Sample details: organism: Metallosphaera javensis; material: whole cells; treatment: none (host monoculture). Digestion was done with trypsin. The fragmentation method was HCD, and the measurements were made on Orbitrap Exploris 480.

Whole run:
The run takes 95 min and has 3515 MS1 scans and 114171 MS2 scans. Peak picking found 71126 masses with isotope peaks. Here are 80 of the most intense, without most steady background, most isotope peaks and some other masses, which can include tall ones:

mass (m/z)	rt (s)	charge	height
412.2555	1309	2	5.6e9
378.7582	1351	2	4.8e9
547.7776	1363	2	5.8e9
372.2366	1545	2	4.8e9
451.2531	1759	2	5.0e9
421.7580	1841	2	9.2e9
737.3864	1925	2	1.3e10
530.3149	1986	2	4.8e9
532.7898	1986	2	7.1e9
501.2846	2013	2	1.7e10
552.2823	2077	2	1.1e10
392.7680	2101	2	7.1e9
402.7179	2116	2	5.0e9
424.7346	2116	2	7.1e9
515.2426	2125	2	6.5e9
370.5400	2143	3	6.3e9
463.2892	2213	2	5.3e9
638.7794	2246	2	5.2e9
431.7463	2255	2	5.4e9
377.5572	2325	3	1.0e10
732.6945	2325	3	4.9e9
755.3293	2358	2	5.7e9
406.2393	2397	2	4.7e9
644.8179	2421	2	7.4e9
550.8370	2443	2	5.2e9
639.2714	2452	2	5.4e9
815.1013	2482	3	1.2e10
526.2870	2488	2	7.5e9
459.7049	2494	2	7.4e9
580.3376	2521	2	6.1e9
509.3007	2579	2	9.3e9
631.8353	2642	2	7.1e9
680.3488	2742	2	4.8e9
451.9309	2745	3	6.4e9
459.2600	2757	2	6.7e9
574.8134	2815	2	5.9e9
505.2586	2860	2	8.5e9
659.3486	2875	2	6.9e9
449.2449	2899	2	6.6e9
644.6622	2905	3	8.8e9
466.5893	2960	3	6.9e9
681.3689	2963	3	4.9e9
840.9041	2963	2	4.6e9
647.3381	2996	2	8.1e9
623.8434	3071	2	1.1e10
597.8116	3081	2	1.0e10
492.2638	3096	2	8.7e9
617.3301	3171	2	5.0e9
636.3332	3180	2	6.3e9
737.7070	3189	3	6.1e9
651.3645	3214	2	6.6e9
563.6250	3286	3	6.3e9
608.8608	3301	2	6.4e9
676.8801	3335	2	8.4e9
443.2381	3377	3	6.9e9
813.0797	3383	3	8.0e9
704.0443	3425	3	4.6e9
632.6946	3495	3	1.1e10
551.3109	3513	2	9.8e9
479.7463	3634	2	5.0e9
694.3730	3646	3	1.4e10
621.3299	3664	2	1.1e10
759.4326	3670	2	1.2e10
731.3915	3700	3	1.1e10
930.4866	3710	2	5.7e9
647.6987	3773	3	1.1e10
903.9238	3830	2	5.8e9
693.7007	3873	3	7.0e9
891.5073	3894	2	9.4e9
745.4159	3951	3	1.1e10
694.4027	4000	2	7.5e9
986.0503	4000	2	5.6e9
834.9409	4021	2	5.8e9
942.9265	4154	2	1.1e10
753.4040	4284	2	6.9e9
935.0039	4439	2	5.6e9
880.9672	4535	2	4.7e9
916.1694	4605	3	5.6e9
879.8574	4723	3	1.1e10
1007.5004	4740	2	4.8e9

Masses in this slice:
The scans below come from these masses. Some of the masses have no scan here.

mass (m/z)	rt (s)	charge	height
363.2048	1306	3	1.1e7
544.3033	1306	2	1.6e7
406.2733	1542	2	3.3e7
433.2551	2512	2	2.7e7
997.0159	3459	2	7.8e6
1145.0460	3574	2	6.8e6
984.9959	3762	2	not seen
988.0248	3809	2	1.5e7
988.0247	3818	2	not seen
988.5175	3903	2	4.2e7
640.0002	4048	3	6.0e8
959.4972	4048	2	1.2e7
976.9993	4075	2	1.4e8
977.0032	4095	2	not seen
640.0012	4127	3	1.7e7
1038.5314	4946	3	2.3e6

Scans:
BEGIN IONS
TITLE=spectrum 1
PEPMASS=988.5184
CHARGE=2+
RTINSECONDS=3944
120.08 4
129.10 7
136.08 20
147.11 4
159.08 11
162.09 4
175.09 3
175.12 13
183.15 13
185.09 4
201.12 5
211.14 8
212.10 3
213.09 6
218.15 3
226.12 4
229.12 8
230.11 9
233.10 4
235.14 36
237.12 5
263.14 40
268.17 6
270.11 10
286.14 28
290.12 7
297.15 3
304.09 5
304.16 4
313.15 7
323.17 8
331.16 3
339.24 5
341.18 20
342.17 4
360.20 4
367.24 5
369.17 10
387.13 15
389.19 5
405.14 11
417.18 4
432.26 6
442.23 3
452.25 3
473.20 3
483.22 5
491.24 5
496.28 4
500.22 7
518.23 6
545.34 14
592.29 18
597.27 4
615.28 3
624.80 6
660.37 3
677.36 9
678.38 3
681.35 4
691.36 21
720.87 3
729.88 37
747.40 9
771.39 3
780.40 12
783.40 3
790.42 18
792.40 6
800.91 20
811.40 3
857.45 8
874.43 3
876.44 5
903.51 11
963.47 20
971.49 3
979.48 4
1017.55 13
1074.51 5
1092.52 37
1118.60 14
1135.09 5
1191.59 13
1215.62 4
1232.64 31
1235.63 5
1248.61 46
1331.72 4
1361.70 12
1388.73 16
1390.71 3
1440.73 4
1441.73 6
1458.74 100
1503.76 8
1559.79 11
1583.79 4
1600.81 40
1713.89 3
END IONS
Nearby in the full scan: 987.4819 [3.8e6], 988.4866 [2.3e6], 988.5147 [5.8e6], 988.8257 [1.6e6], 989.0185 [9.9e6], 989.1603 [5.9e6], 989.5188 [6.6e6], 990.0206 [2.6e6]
Call: YVLPN[+0.9840]GVNTNLVVTMNAR, 0.95
Peak identities:
y1 +R 175.12
y3 +NA 360.20
y4 +M 491.24
y5 +T 592.29
y6 +V 691.36
y7 +V 790.42
y8 +L 903.51
y9 +N 1017.55
y10 +T 1118.60
y11 +N 1232.64
y12 +V 1331.72
y13 +G 1388.73
y14 +N[+0.9840] 1503.76
y15 +P 1600.81
y15^2 800.91
y16 +L 1713.89
y16^2 857.45
b2 +YV 263.14
y11-17 1215.62
y15-17 1583.79
a2 235.14
int. PN[+0.9840]G 270.11
int. PN[+0.9840]GV 369.17
int. PN[+0.9840]GVN 483.22
immonium Y 136.08

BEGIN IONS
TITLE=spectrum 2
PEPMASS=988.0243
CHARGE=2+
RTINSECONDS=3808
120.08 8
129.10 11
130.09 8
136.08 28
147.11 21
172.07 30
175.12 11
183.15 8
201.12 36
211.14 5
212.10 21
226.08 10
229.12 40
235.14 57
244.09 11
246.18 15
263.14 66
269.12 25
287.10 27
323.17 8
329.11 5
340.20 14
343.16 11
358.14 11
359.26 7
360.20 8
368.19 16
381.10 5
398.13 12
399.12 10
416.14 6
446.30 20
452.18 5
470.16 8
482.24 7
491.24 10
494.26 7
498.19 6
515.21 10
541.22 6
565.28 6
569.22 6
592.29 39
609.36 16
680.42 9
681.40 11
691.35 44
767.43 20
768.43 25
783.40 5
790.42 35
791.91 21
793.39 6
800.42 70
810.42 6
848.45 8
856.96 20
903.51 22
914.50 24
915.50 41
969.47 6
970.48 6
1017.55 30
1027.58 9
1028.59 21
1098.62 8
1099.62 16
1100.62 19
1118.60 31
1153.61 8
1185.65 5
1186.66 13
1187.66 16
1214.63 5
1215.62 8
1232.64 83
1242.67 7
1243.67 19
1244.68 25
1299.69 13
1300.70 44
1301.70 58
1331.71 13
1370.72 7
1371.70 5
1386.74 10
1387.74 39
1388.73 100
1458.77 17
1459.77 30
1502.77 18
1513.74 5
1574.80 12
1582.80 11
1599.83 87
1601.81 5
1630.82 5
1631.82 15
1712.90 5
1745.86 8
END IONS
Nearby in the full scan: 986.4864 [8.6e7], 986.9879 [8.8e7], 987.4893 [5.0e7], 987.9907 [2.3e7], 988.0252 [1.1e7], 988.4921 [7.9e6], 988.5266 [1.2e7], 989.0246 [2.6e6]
Compared with scan 1, this peptide measures about 0.99 Da lighter. Shared peaks include scan 1's y6, y7, y8, y9, y10, y11, y12 and y13. Moved by the same mass, divided by the ion's charge: scan 1's y14 to 1502.77, y15 to 1599.83, y15^2 to 800.42, y16 to 1712.90, y16^2 to 856.96.
Call: YVLPNGVNTNLVVTMNAR, 0.85 / YVLPNGVNTNIVVTMNAR, 0.15
I/L variants: identical fragment masses.
Peak identities for the first candidate:
y1 +R 175.12
y3 +NA 360.20
y4 +M 491.24
y5 +T 592.29
y6 +V 691.35
y7 +V 790.42
y8 +L 903.51
y9 +N 1017.55
y10 +T 1118.60
y11 +N 1232.64
y12 +V 1331.71
y13 +G 1388.73
y14 +N 1502.77
y15 +P 1599.83
y15^2 800.42
y16 +L 1712.90
y16^2 856.96
b2 +YV 263.14
y11-18 1214.63
y11-17 1215.62
y13-18 1370.72
y13-17 1371.70
y15-17 1582.80
y15-17^2 791.91
y16-17^2 848.45
a2 235.14
int. NG 172.07
int. LP-28 183.15
int. VT 201.12
int. LP 211.14
int. PN 212.10
int. PNG 269.12
int. PNGV 368.19
int. PNGVN 482.24
immonium Y 136.08

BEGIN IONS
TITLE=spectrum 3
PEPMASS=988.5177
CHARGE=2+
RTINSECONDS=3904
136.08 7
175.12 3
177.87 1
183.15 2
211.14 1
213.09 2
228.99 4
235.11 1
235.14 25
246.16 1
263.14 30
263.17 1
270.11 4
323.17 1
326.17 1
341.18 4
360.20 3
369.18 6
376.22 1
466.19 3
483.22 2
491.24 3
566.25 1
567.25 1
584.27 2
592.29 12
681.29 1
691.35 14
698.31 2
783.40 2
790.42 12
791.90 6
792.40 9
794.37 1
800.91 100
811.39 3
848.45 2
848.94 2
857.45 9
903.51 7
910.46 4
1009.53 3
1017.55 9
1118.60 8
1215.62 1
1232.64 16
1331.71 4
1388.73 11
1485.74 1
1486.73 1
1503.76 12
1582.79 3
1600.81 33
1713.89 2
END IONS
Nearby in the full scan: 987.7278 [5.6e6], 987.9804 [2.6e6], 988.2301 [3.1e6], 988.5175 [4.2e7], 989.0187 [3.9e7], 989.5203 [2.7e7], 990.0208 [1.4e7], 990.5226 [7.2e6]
The same precursor as scan 1. Recurring here: that scan's y11, y12, y13, y14, y15, y15^2, y16 and y16^2.
Call: YVLPN[+0.9840]GVNTNLVVTMNAR, 0.95
Peak identities:
y1 +R 175.12
y2 +A 246.16
y3 +N 360.20
y4 +M 491.24
y5 +T 592.29
y6 +V 691.35
y7 +V 790.42
y8 +L 903.51
y9 +N 1017.55
y10 +T 1118.60
y11 +N 1232.64
y12 +V 1331.71
y13 +G 1388.73
y14 +N[+0.9840] 1503.76
y15 +P 1600.81
y15^2 800.91
y16 +L 1713.89
y16^2 857.45
b2 +YV 263.14
b3 +L 376.22
y11-17 1215.62
y14-18 1485.74
y14-17 1486.73
y15-18 1582.79
y15-18^2 791.90
y15-17^2 792.40
y16-18^2 848.45
y16-17^2 848.94
a2 235.14
int. LP-28 183.15
int. LP 211.14
int. PN[+0.9840] 213.09
int. PN[+0.9840]G 270.11
int. LPN[+0.9840] 326.17
int. PN[+0.9840]GV 369.18
int. PN[+0.9840]GVN 483.22
int. PN[+0.9840]GVNT 584.27
immonium Y 136.08

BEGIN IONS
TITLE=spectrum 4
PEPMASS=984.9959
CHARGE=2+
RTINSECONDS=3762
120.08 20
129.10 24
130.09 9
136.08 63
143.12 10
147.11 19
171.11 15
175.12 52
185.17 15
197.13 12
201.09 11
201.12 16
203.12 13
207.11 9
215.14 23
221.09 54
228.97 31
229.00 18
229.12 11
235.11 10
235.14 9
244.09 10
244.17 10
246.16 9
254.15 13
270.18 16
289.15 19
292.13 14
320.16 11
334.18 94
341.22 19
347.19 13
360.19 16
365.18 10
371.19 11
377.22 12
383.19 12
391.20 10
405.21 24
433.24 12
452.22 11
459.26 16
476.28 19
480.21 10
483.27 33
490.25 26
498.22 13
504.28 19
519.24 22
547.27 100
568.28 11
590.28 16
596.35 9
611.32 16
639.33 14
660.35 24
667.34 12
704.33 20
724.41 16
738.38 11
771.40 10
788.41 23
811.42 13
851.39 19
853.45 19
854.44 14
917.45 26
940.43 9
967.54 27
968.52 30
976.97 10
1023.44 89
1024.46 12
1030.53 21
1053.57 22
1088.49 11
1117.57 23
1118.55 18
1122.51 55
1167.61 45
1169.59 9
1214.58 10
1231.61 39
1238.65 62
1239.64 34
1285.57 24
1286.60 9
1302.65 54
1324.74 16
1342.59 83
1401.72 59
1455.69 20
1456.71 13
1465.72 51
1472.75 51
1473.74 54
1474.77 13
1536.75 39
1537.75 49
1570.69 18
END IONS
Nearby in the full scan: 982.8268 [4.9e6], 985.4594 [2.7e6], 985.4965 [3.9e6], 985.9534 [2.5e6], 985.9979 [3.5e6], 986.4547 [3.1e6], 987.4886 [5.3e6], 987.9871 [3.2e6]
Call: YGLVAYANSLEQIGPM[+15.9949]AR, 0.99
Peak identities:
y1 +R 175.12
y2 +A 246.16
y4 +PM[+15.9949] 490.25
y5 +G 547.27
y6 +I 660.35
y7 +Q 788.41
y8 +E 917.45
y9 +L 1030.53
y10 +S 1117.57
y11 +N 1231.61
y12 +A 1302.65
y13 +Y 1465.72
y14 +A 1536.75
b2 +YG 221.09
b3 +L 334.18
b4 +V 433.24
b5 +A 504.28
b6 +Y 667.34
b7 +A 738.38
y5-64 483.27
y6-64 596.35
y7-64 724.41
y8-64 853.45
y10-64 1053.57
y11-64 1167.61
y11-17 1214.58
y12-64 1238.65
y13-64 1401.72
y14-64 1472.75
a5 476.28
int. GLV 270.18
int. GLVA 341.22
int. LEQ 371.19
int. VAYA 405.21
immonium Y 136.08
y14+i 1537.75

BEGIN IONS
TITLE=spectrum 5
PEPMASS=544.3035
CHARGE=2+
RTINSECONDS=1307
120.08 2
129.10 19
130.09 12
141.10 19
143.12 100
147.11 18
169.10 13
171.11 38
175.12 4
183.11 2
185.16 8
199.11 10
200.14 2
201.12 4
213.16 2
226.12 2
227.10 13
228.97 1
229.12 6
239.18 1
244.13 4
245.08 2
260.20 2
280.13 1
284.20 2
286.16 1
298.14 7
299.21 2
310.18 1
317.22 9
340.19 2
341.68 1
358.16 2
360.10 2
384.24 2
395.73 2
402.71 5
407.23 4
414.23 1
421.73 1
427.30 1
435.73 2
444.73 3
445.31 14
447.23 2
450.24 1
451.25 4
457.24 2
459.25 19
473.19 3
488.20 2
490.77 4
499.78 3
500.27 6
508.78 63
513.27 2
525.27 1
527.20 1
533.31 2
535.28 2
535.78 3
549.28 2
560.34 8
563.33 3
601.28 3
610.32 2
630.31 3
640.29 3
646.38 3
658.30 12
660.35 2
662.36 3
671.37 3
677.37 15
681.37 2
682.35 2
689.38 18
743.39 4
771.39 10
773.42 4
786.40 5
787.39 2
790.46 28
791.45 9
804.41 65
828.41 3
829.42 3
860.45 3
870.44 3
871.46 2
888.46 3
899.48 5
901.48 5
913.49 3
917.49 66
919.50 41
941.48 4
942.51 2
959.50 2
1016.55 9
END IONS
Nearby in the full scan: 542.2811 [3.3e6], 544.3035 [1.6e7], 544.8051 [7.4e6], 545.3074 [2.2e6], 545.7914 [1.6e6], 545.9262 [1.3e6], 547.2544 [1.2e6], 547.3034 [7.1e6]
Call: AVIDEDKGIK, 0.99
Peak identities:
y1 +K 147.11
y2 +I 260.20
y3 +G 317.22
y4 +K 445.31
y5 +D 560.34
y6 +E 689.38
y7 +D 804.41
y7^2 402.71
y8 +I 917.49
y8^2 459.25
y9 +V 1016.55
y9^2 508.78
b2 +AV 171.11
b3 +I 284.20
b7 771.39
b8 +G 828.41
b9 +I 941.48
y1-18 129.10
y1-17 130.09
y3-18 299.21
y4-18 427.30
y6-18 671.37
y7-18 786.40
y7-17 787.39
y8-18 899.48
y8-18^2 450.24
y9-18^2 499.78
y9-17^2 500.27
a2 143.12
a7 743.39
a9 913.49
int. VI-28 185.16
int. ID-28 201.12
int. VI 213.16
int. ID 229.12
int. DK 244.13
int. DE 245.08
int. IDE 358.16
int. DED 360.10
int. DKGI 414.23
int. IDED 473.19
int. DEDK 488.20

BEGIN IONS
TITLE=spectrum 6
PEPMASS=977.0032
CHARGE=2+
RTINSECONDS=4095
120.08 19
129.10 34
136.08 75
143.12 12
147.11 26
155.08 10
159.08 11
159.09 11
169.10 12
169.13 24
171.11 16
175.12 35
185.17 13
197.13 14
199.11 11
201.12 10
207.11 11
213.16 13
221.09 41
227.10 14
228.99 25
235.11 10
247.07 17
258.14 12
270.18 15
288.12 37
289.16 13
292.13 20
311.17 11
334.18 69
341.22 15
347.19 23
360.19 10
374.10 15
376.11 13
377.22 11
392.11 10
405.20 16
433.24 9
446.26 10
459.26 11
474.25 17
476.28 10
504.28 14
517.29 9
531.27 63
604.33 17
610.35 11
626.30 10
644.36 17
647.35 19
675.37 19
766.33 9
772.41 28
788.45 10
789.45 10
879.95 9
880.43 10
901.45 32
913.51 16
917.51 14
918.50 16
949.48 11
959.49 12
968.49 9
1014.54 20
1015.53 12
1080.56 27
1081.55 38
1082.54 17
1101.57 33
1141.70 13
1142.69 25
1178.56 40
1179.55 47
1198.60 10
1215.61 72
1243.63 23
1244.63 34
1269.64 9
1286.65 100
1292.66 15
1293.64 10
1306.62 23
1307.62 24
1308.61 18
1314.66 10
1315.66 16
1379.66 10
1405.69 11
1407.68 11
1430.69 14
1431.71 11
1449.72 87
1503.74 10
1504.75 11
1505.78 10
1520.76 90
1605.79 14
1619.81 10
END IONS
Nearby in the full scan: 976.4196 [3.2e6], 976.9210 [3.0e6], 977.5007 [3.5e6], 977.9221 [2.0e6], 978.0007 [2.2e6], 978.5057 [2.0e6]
Compared with scan 4, the neutral mass is about 15.99 Da lighter. Shared peaks include scan 4's b2, b3, b4, b5 and y1. Moved by the same mass: scan 4's y4 to 474.25, y5 to 531.27, y6 to 644.36, y7 to 772.41, y8 to 901.45.
Call: YGLVAYANSLEQIGPMAR, 0.99
Peak identities:
y1 +R 175.12
y4 +PMA 474.25
y5 +G 531.27
y6 +I 644.36
y7 +Q 772.41
y8 +E 901.45
y9 +L 1014.54
y10 +S 1101.57
y11 +N 1215.61
y12 +A 1286.65
y13 +Y 1449.72
y14 +A 1520.76
y15 +V 1619.81
b2 +YG 221.09
b3 +L 334.18
b4 +V 433.24
b5 +A 504.28
y11-17 1198.60
y12-17 1269.64
y13-18 1431.71
y14-17 1503.74
b13-17 1405.69
prec-17^2 968.49
int. GL-28 143.12
int. GP 155.08
int. GL 171.11
int. LV-28 185.17
int. SL 201.12
int. AY-28 207.11
int. LV 213.16
int. AY 235.11
int. GLV 270.18
immonium Y 136.08
y14-17+i 1504.75

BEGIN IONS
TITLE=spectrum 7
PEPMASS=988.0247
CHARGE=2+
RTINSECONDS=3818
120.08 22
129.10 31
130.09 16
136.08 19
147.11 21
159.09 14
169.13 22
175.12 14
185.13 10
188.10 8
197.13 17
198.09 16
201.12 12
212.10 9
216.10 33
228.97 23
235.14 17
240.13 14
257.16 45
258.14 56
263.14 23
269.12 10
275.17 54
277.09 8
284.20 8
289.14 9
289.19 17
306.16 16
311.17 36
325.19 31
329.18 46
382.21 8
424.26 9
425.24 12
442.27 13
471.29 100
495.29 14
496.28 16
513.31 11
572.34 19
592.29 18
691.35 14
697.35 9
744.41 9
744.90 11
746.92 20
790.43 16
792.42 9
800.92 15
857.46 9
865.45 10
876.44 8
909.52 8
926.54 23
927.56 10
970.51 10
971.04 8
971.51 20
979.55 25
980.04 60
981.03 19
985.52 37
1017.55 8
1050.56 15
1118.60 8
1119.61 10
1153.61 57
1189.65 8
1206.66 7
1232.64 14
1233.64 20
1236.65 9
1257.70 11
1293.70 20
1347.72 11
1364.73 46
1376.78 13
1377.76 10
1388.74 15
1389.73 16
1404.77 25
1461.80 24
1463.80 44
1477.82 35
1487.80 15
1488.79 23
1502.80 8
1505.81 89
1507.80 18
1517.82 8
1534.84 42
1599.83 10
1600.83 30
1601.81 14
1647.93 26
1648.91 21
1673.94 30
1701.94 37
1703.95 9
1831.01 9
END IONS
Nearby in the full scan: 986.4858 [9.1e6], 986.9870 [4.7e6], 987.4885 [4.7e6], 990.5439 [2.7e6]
Same precursor as scan 2 and at about the same time. The peaks in common include that scan's y6, y7, y9, y10, y11, y13, y14 and y15.
Call: YVLPNGVNTNLVVTMNAR, 0.75 / YVLPNGVNTNIVVTMNAR, 0.15
I/L variants: identical fragment masses.
Peak identities for the first candidate:
y1 +R 175.12
y5 592.29
y6 +V 691.35
y7 +V 790.43
y9 +NL 1017.55
y10 +T 1118.60
y11 +N 1232.64
y13 +GV 1388.74
y14 +N 1502.80
y15 +P 1599.83
b2 +YV 263.14
b8 857.46
a2 235.14
immonium Y 136.08
y10+i 1119.61
y11+i 1233.64

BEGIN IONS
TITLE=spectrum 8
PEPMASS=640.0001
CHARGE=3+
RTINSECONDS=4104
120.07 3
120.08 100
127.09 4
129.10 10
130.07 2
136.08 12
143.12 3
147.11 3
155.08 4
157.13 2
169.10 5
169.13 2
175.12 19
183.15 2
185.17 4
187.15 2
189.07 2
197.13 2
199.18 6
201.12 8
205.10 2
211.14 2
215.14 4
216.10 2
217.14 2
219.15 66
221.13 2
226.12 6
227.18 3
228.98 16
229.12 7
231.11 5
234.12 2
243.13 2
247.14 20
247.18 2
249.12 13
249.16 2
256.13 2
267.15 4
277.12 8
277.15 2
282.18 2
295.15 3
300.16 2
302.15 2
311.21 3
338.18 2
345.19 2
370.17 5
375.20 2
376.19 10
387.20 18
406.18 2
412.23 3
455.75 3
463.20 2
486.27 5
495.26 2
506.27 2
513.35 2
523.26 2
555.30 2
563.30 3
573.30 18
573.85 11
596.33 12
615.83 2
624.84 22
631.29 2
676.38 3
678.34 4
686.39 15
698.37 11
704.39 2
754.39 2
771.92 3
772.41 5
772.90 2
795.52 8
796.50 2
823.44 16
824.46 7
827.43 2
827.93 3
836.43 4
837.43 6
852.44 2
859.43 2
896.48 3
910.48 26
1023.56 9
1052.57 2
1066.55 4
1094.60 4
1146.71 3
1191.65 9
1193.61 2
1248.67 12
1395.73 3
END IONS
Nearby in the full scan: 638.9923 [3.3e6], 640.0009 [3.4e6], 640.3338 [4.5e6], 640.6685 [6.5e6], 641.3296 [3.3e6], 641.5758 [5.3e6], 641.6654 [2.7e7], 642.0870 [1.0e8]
Call: FVEFFGPALSHLSVPDR, 0.99
Peak identities:
y1 +R 175.12
y3 +PD 387.20
y4 +V 486.27
y5 +S 573.30
y6 +L 686.39
y7 +H 823.44
y7^2 412.23
y8 +S 910.48
y8^2 455.75
y9 +L 1023.56
y10 +A 1094.60
y11 +P 1191.65
y11^2 596.33
y12 +G 1248.67
y12^2 624.84
y13 +F 1395.73
y13^2 698.37
y14^2 +F 771.92
y15^2 +E 836.43
b2 +FV 247.14
b3 +E 376.19
b4 +F 523.26
y3-17 370.17
y12-18^2 615.83
y15-18^2 827.43
a2 219.15
a4 495.26
int. GP-28 127.09
int. GP 155.08
int. PA 169.10
int. VP-28 169.13
int. VP 197.13
int. LS 201.12
int. FG 205.10
int. GPA 226.12
int. VE 229.12
int. EF-28 249.12
int. FF-28 267.15
int. EF 277.12
int. PAL 282.18
int. FF 295.15
int. FGP 302.15
int. LSH 338.18
int. PALSH 506.27
immonium F 120.08
y14^2+i 772.41
y15-18^2+i 827.93

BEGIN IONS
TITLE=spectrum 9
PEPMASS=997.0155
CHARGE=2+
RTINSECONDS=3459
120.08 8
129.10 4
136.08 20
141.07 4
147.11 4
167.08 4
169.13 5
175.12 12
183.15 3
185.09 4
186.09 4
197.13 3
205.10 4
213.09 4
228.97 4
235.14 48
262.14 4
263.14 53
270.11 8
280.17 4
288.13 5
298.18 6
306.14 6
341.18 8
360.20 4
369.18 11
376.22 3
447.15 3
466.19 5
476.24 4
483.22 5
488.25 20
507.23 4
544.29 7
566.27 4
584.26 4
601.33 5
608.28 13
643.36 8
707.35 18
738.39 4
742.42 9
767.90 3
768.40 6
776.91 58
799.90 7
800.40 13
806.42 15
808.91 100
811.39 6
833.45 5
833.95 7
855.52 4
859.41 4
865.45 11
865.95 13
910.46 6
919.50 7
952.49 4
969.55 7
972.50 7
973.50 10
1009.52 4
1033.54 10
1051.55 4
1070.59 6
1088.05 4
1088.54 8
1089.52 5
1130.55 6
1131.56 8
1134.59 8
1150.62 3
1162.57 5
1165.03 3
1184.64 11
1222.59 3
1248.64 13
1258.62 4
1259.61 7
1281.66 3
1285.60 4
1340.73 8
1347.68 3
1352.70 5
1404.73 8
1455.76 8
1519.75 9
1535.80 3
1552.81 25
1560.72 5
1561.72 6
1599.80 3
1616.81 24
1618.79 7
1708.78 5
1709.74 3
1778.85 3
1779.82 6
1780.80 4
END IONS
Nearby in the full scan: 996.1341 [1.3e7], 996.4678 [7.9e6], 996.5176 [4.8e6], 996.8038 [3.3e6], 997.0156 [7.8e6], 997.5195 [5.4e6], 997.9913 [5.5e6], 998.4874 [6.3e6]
Call: YVLPN[+0.9840]GVNTNIVVTM[+15.9949]NAR selected as M+1, 0.90
Peak identities:
y1 +R 175.12
y3 +NA 360.20
y4 +M[+15.9949] 507.23
y5 +T 608.28
y6 +V 707.35
y7 +V 806.42
y8 +I 919.50
y9 +N 1033.54
y10 +T 1134.59
y11 +N 1248.64
y13 +GV 1404.73
y14 +N[+0.9840] 1519.75
y15 +P 1616.81
y15^2 808.91
y16^2 +L 865.45
b2 +YV 263.14
b3 +L 376.22
y5-64 544.29
y7-64 742.42
y9-64 969.55
y10-64 1070.59
y11-64 1184.64
y13-64 1340.73
y14-64 1455.76
y15-64 1552.81
y15-64^2 776.91
y15-18^2 799.90
y15-17^2 800.40
y16-64^2 833.45
a2 235.14
int. PN[+0.9840]-28 185.09
int. NA 186.09
int. PN[+0.9840] 213.09
int. PN[+0.9840]G 270.11
int. PN[+0.9840]GV 369.18
int. PN[+0.9840]GVN 483.22
int. PN[+0.9840]GVNT 584.26
immonium Y 136.08
y16-64^2+i 833.95
y16^2+i 865.95

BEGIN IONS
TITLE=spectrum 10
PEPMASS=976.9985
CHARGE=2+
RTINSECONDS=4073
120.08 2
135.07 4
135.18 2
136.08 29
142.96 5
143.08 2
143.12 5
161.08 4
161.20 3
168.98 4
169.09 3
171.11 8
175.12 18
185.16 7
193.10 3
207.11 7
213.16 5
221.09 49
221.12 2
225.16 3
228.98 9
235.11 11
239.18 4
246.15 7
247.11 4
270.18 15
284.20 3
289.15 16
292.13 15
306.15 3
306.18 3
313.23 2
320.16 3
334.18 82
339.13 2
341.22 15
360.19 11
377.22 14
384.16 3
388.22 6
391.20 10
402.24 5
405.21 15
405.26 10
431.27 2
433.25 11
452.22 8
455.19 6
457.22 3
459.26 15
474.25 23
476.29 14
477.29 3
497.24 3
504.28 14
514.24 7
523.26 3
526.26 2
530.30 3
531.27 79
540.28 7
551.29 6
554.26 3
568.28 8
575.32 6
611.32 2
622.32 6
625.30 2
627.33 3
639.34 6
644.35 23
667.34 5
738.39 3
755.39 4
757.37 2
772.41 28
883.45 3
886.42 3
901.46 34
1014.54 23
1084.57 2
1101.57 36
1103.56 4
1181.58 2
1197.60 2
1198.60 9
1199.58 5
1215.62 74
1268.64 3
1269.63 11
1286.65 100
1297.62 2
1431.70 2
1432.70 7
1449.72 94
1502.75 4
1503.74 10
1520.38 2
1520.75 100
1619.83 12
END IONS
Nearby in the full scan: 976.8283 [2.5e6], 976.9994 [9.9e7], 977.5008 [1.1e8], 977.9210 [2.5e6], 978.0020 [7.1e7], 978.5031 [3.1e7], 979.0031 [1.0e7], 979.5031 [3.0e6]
Same precursor as scan 6 and at about the same time. Recurring here: scan 6's y8, y9, y10, y11, y12, y13, y14 and y15.
Call: YGLVAYANSLEQIGPMAR, 0.99
Peak identities:
y1 +R 175.12
y2 +A 246.15
y4 +PM 474.25
y5 +G 531.27
y6 +I 644.35
y7 +Q 772.41
y8 +E 901.46
y9 +L 1014.54
y10 +S 1101.57
y10^2 551.29
y11 +N 1215.62
y12 +A 1286.65
y13 +Y 1449.72
y14 +A 1520.75
y15 +V 1619.83
b2 +YG 221.09
b3 +L 334.18
b4 +V 433.25
b5 +A 504.28
b6 +Y 667.34
b7 +A 738.39
b11 1181.58
y4-17 457.22
y5-17 514.24
y6-17 627.33
y7-17 755.39
y8-18 883.45
y11-18 1197.60
y11-17 1198.60
y12-18 1268.64
y12-17 1269.63
y13-18 1431.70
y13-17 1432.70
y14-18 1502.75
y14-17 1503.74
a2 193.10
a3 306.18
int. GL-28 143.12
int. GL 171.11
int. LV-28 185.16
int. AY-28 207.11
int. LV 213.16
int. AY 235.11
int. GLV 270.18
int. LVA 284.20
int. AYA 306.15
int. GLVA 341.22
int. VAYA 405.21
immonium Y 136.08

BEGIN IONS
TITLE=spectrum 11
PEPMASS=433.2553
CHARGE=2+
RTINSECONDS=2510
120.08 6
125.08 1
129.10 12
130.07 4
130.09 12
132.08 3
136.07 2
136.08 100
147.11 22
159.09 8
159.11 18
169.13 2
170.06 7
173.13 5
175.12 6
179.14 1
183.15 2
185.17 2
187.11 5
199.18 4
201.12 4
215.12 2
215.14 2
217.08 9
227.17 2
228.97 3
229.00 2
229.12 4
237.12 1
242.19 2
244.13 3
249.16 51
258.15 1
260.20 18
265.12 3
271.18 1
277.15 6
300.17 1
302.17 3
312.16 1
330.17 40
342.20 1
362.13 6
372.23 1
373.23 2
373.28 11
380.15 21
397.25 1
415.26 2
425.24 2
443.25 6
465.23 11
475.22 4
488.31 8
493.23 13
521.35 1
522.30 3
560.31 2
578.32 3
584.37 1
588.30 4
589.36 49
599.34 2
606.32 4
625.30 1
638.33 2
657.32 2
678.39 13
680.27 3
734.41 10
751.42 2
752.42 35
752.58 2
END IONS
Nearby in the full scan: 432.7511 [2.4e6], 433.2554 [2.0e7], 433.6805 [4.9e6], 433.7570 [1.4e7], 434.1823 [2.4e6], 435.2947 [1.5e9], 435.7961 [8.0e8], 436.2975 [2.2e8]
Call: LYTDLIK, 0.95
Peak identities:
y1 +K 147.11
y2 +I 260.20
y3 +L 373.28
y4 +D 488.31
y5 +T 589.36
y6 +Y 752.42
b2 +LY 277.15
b4 +TD 493.23
b5 +L 606.32
y1-18 129.10
y1-17 130.09
y2-18 242.19
y6-18 734.41
b4-18 475.22
b5-18 588.30
a2 249.16
a4 465.23
a5 578.32
int. LI-28 199.18
int. DL-28 201.12
int. TD 217.08
int. LI 227.17
int. DL 229.12
int. YT-28 237.12
int. YT 265.12
int. TDL-18 312.16
int. TDL 330.17
int. DLI 342.20
int. YTD-18 362.13
int. YTD 380.15
int. TDLI 443.25
immonium Y 136.08

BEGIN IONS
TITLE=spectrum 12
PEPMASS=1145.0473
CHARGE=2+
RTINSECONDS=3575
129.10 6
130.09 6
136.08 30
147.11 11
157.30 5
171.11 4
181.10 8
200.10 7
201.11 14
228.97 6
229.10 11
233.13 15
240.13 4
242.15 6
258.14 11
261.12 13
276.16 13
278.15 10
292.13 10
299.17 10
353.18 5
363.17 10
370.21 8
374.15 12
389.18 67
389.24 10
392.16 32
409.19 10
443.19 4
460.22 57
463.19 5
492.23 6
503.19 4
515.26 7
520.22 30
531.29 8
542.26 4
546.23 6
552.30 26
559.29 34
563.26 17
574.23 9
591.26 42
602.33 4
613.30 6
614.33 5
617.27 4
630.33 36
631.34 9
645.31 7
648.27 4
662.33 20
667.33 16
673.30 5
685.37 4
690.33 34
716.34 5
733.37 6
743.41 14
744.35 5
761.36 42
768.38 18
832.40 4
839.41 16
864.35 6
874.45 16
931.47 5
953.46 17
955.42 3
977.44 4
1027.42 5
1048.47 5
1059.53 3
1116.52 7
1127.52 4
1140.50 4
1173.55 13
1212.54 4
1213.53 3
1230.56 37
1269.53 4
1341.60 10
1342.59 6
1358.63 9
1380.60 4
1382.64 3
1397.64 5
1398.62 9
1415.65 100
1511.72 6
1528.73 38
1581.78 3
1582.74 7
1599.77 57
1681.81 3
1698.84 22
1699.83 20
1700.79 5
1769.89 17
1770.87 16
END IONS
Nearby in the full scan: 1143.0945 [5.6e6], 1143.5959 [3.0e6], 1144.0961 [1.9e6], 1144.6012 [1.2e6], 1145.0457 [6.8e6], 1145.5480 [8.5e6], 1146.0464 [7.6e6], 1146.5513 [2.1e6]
Call: MPYQAVAIGQGGYNATDYLEK, 0.99
Peak identities:
y1 +K 147.11
y2 +E 276.16
y3 +L 389.24
y4 +Y 552.30
y5 +D 667.33
y6 +T 768.38
y7 +A 839.41
y8 +N 953.46
y9 +Y 1116.52
y10 +G 1173.55
y11 +G 1230.56
y12 +Q 1358.63
y13 +G 1415.65
y14 +I 1528.73
y15 +A 1599.77
y16 +V 1698.84
b2 +MP 229.10
b3 +Y 392.16
b4 +Q 520.22
b5 +A 591.26
b6 +V 690.33
b7 +A 761.36
b8 +I 874.45
b9 +G 931.47
b10 +Q 1059.53
y1-18 129.10
y1-17 130.09
y2-18 258.14
y11-18 1212.54
y11-17 1213.53
y12-17 1341.60
y13-18 1397.64
y13-17 1398.62
y15-17 1582.74
y16-17 1681.81
b3-18 374.15
b4-17 503.19
b5-17 574.23
b6-17 673.30
a2 201.11
a4 492.23
a5 563.26
a6 662.33
a7 733.37
int. AV 171.11
int. QA 200.10
int. PY-28 233.13
int. AVA 242.15
int. PY 261.12
int. YQ 292.13
int. QAV 299.17
int. YQA 363.17
int. QAVA 370.21
int. PYQ 389.18
int. PYQA 460.22
int. PYQAV 559.29
int. PYQAVA 630.33
immonium Y 136.08

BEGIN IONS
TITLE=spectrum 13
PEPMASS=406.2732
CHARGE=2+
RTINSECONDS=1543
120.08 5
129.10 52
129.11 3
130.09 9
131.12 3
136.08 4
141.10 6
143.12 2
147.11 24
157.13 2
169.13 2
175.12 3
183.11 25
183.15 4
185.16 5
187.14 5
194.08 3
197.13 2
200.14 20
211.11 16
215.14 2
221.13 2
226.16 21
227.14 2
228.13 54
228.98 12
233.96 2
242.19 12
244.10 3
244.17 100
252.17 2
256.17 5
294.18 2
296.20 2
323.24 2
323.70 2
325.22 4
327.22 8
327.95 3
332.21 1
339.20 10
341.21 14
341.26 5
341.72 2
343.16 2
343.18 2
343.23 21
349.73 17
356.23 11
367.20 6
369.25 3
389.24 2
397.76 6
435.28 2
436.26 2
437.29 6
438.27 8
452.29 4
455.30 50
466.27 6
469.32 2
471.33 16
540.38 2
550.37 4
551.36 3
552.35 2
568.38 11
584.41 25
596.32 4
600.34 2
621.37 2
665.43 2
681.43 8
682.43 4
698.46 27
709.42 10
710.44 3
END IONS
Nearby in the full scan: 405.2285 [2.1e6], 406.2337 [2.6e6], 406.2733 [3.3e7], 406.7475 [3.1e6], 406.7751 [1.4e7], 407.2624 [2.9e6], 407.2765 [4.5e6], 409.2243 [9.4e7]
Call: KLNVIPK, 0.55 / LKNVIPK, 0.15
Two adjacent residues could be the other way round.
Peak identities for the first candidate:
y1 +K 147.11
y2 +P 244.17
b2 +KL 242.19
b3 +N 356.23
b4 +V 455.30
b5 +I 568.38
b6 +P 665.43
y1-18 129.10
y1-17 130.09
y2-18 226.16
y2-17 227.14
b3-17 339.20
b4-18 437.29
b4-17 438.27
b5-18 550.37
b5-17 551.36
a5 540.38
prec-17^2 397.76

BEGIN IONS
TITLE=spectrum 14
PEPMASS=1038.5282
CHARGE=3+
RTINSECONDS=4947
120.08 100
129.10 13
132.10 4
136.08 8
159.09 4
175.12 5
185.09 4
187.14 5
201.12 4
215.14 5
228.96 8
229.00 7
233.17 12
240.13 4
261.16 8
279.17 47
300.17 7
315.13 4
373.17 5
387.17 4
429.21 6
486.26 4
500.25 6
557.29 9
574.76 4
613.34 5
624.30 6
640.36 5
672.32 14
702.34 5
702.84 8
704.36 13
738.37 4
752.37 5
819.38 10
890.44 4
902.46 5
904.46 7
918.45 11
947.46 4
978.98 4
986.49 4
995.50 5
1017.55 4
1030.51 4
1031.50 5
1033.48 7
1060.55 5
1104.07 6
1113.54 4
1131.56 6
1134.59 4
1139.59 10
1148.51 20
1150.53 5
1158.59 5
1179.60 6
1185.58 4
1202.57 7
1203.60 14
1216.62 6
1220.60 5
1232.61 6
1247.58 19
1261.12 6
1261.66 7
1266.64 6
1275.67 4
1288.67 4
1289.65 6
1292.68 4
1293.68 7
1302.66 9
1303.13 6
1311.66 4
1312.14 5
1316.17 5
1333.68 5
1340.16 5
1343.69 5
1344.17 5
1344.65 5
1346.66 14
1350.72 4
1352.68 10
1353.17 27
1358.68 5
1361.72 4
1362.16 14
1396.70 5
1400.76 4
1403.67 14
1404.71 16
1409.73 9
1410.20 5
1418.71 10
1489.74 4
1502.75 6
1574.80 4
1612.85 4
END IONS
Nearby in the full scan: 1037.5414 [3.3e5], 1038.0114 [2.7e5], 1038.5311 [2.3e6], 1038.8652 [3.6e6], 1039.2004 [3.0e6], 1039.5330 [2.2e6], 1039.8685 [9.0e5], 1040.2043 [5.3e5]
Call: KEDLADFVDDVVGVATFLDRAEGGTTLFI, 0.99
Peak identities:
y1 +I 132.10
y2 +F 279.17
y11 1179.60
y12 +L 1292.68
b3 +KED 373.17
b4 +L 486.26
b5 +A 557.29
b6 +D 672.32
b7 +F 819.38
b8 +V 918.45
b9 +D 1033.48
b10 +D 1148.51
b10^2 574.76
b11 +V 1247.58
b11^2 624.30
b12 +V 1346.66
b13 +G 1403.67
b13^2 702.34
b14 +V 1502.75
b22^2 1203.60
y2-18 261.16
y12-17 1275.67
y22-17^2 1139.59
b2-18 240.13
b26-18^2 1352.68
b26-17^2 1353.17
int. TL-28 187.14
int. TL 215.14
int. AEGG 315.13
immonium F 120.08
b13^2+i 702.84

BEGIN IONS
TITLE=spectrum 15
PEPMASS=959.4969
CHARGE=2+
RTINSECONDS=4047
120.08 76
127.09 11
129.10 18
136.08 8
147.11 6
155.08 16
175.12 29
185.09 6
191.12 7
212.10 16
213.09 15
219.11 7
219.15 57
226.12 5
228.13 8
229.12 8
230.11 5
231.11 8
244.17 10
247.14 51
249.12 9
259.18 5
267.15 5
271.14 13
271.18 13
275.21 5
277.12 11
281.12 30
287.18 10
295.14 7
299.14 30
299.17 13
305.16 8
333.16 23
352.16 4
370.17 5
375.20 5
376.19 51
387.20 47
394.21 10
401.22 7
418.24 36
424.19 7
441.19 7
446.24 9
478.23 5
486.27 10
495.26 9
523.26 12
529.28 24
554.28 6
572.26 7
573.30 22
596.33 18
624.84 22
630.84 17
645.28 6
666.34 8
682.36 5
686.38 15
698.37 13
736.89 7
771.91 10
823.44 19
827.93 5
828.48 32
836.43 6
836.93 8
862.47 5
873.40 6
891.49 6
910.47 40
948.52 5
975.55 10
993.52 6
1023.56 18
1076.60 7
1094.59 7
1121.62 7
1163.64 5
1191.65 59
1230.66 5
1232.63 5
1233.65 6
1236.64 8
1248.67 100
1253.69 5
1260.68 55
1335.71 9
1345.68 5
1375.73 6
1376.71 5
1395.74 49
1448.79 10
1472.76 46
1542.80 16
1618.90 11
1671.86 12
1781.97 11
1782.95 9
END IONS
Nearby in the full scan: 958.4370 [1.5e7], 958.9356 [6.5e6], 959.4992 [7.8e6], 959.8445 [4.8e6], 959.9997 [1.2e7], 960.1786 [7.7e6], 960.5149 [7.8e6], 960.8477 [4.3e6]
Same neutral mass as scan 8, at another charge. Recurring here: scan 8's y11, y11^2, y12, y12^2, y13, y13^2, y14^2 and y15^2.
Call: FVEFFGPALSHLSVPDR, 0.99
Peak identities:
y1 +R 175.12
y3 +PD 387.20
y4 +V 486.27
y5 +S 573.30
y6 +L 686.38
y7 +H 823.44
y8 +S 910.47
y9 +L 1023.56
y10 +A 1094.59
y11 +P 1191.65
y11^2 596.33
y12 +G 1248.67
y12^2 624.84
y13 +F 1395.74
y13^2 698.37
y14 +F 1542.80
y14^2 771.91
y15 +E 1671.86
y15^2 836.43
b2 +FV 247.14
b3 +E 376.19
b4 +F 523.26
y3-17 370.17
y12-18 1230.66
a2 219.15
a4 495.26
int. GP-28 127.09
int. GP 155.08
int. PD-28 185.09
int. PD 213.09
int. GPA 226.12
int. VE 229.12
int. EF-28 249.12
int. FF-28 267.15
int. EF 277.12
int. FF 295.14
int. FFG 352.16
int. EFF 424.19
immonium F 120.08
y15^2+i 836.93

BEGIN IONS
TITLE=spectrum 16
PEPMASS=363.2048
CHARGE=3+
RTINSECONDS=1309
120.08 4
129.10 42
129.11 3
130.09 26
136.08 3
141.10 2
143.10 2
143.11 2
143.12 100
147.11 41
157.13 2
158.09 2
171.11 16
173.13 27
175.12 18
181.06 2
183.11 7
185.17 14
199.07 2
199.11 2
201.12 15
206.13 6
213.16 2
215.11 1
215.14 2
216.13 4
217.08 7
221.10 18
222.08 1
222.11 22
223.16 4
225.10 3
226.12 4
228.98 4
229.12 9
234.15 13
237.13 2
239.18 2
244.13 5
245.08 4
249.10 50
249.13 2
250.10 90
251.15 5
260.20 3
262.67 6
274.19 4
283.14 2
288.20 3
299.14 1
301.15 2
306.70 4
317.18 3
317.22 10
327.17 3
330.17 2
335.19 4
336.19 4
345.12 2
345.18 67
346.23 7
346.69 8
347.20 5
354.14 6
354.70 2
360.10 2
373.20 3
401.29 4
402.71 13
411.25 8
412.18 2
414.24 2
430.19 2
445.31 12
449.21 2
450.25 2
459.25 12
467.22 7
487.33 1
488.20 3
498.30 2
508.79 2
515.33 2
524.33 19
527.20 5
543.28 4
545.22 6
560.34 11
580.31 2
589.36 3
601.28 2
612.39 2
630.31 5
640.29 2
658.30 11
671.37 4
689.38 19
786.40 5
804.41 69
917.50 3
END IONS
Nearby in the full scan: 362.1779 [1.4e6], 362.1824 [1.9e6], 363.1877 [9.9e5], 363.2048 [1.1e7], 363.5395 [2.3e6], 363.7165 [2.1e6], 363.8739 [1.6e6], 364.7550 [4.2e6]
Same neutral mass as scan 5, in a different charge state and at about the same time. The peaks in common include that scan's y4, y5, y6, y7, y7^2, y8, y8^2 and y9^2.
Call: AVIDEDKGIK, 0.99
Peak identities:
y1 +K 147.11
y2 +I 260.20
y3 +G 317.22
y4 +K 445.31
y4^2 223.16
y5 +D 560.34
y6 +E 689.38
y7 +D 804.41
y7^2 402.71
y8 +I 917.50
y8^2 459.25
y9^2 +V 508.79
b2 +AV 171.11
y1-18 129.10
y1-17 130.09
y6-18 671.37
y6-18^2 336.19
y7-18 786.40
y8-18^2 450.25
a2 143.12
int. DKG 301.15
int. DED 360.10
int. DKGI 414.24
int. EDKG 430.19
int. DEDK 488.20

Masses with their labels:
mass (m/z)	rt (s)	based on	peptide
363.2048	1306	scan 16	AVIDEDKGIK
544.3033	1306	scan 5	AVIDEDKGIK
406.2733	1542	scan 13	KLNVIPK (uncertain)
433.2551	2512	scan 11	LYTDLIK
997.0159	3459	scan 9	YVLPN[+0.9840]GVNTNIVVTM[+15.9949]NAR selected as M+1
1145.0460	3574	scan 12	MPYQAVAIGQGGYNATDYLEK
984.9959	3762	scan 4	YGLVAYANSLEQIGPM[+15.9949]AR
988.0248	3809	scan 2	YVLPNGVNTNLVVTMNAR
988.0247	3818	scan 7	YVLPNGVNTNLVVTMNAR (I or L uncertain)
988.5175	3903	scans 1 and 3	YVLPN[+0.9840]GVNTNLVVTMNAR
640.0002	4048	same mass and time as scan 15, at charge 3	FVEFFGPALSHLSVPDR
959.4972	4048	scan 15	FVEFFGPALSHLSVPDR
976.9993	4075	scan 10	YGLVAYANSLEQIGPMAR
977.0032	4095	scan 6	YGLVAYANSLEQIGPMAR
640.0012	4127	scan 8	FVEFFGPALSHLSVPDR
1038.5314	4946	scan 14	KEDLADFVDDVVGVATFLDRAEGGTTLFI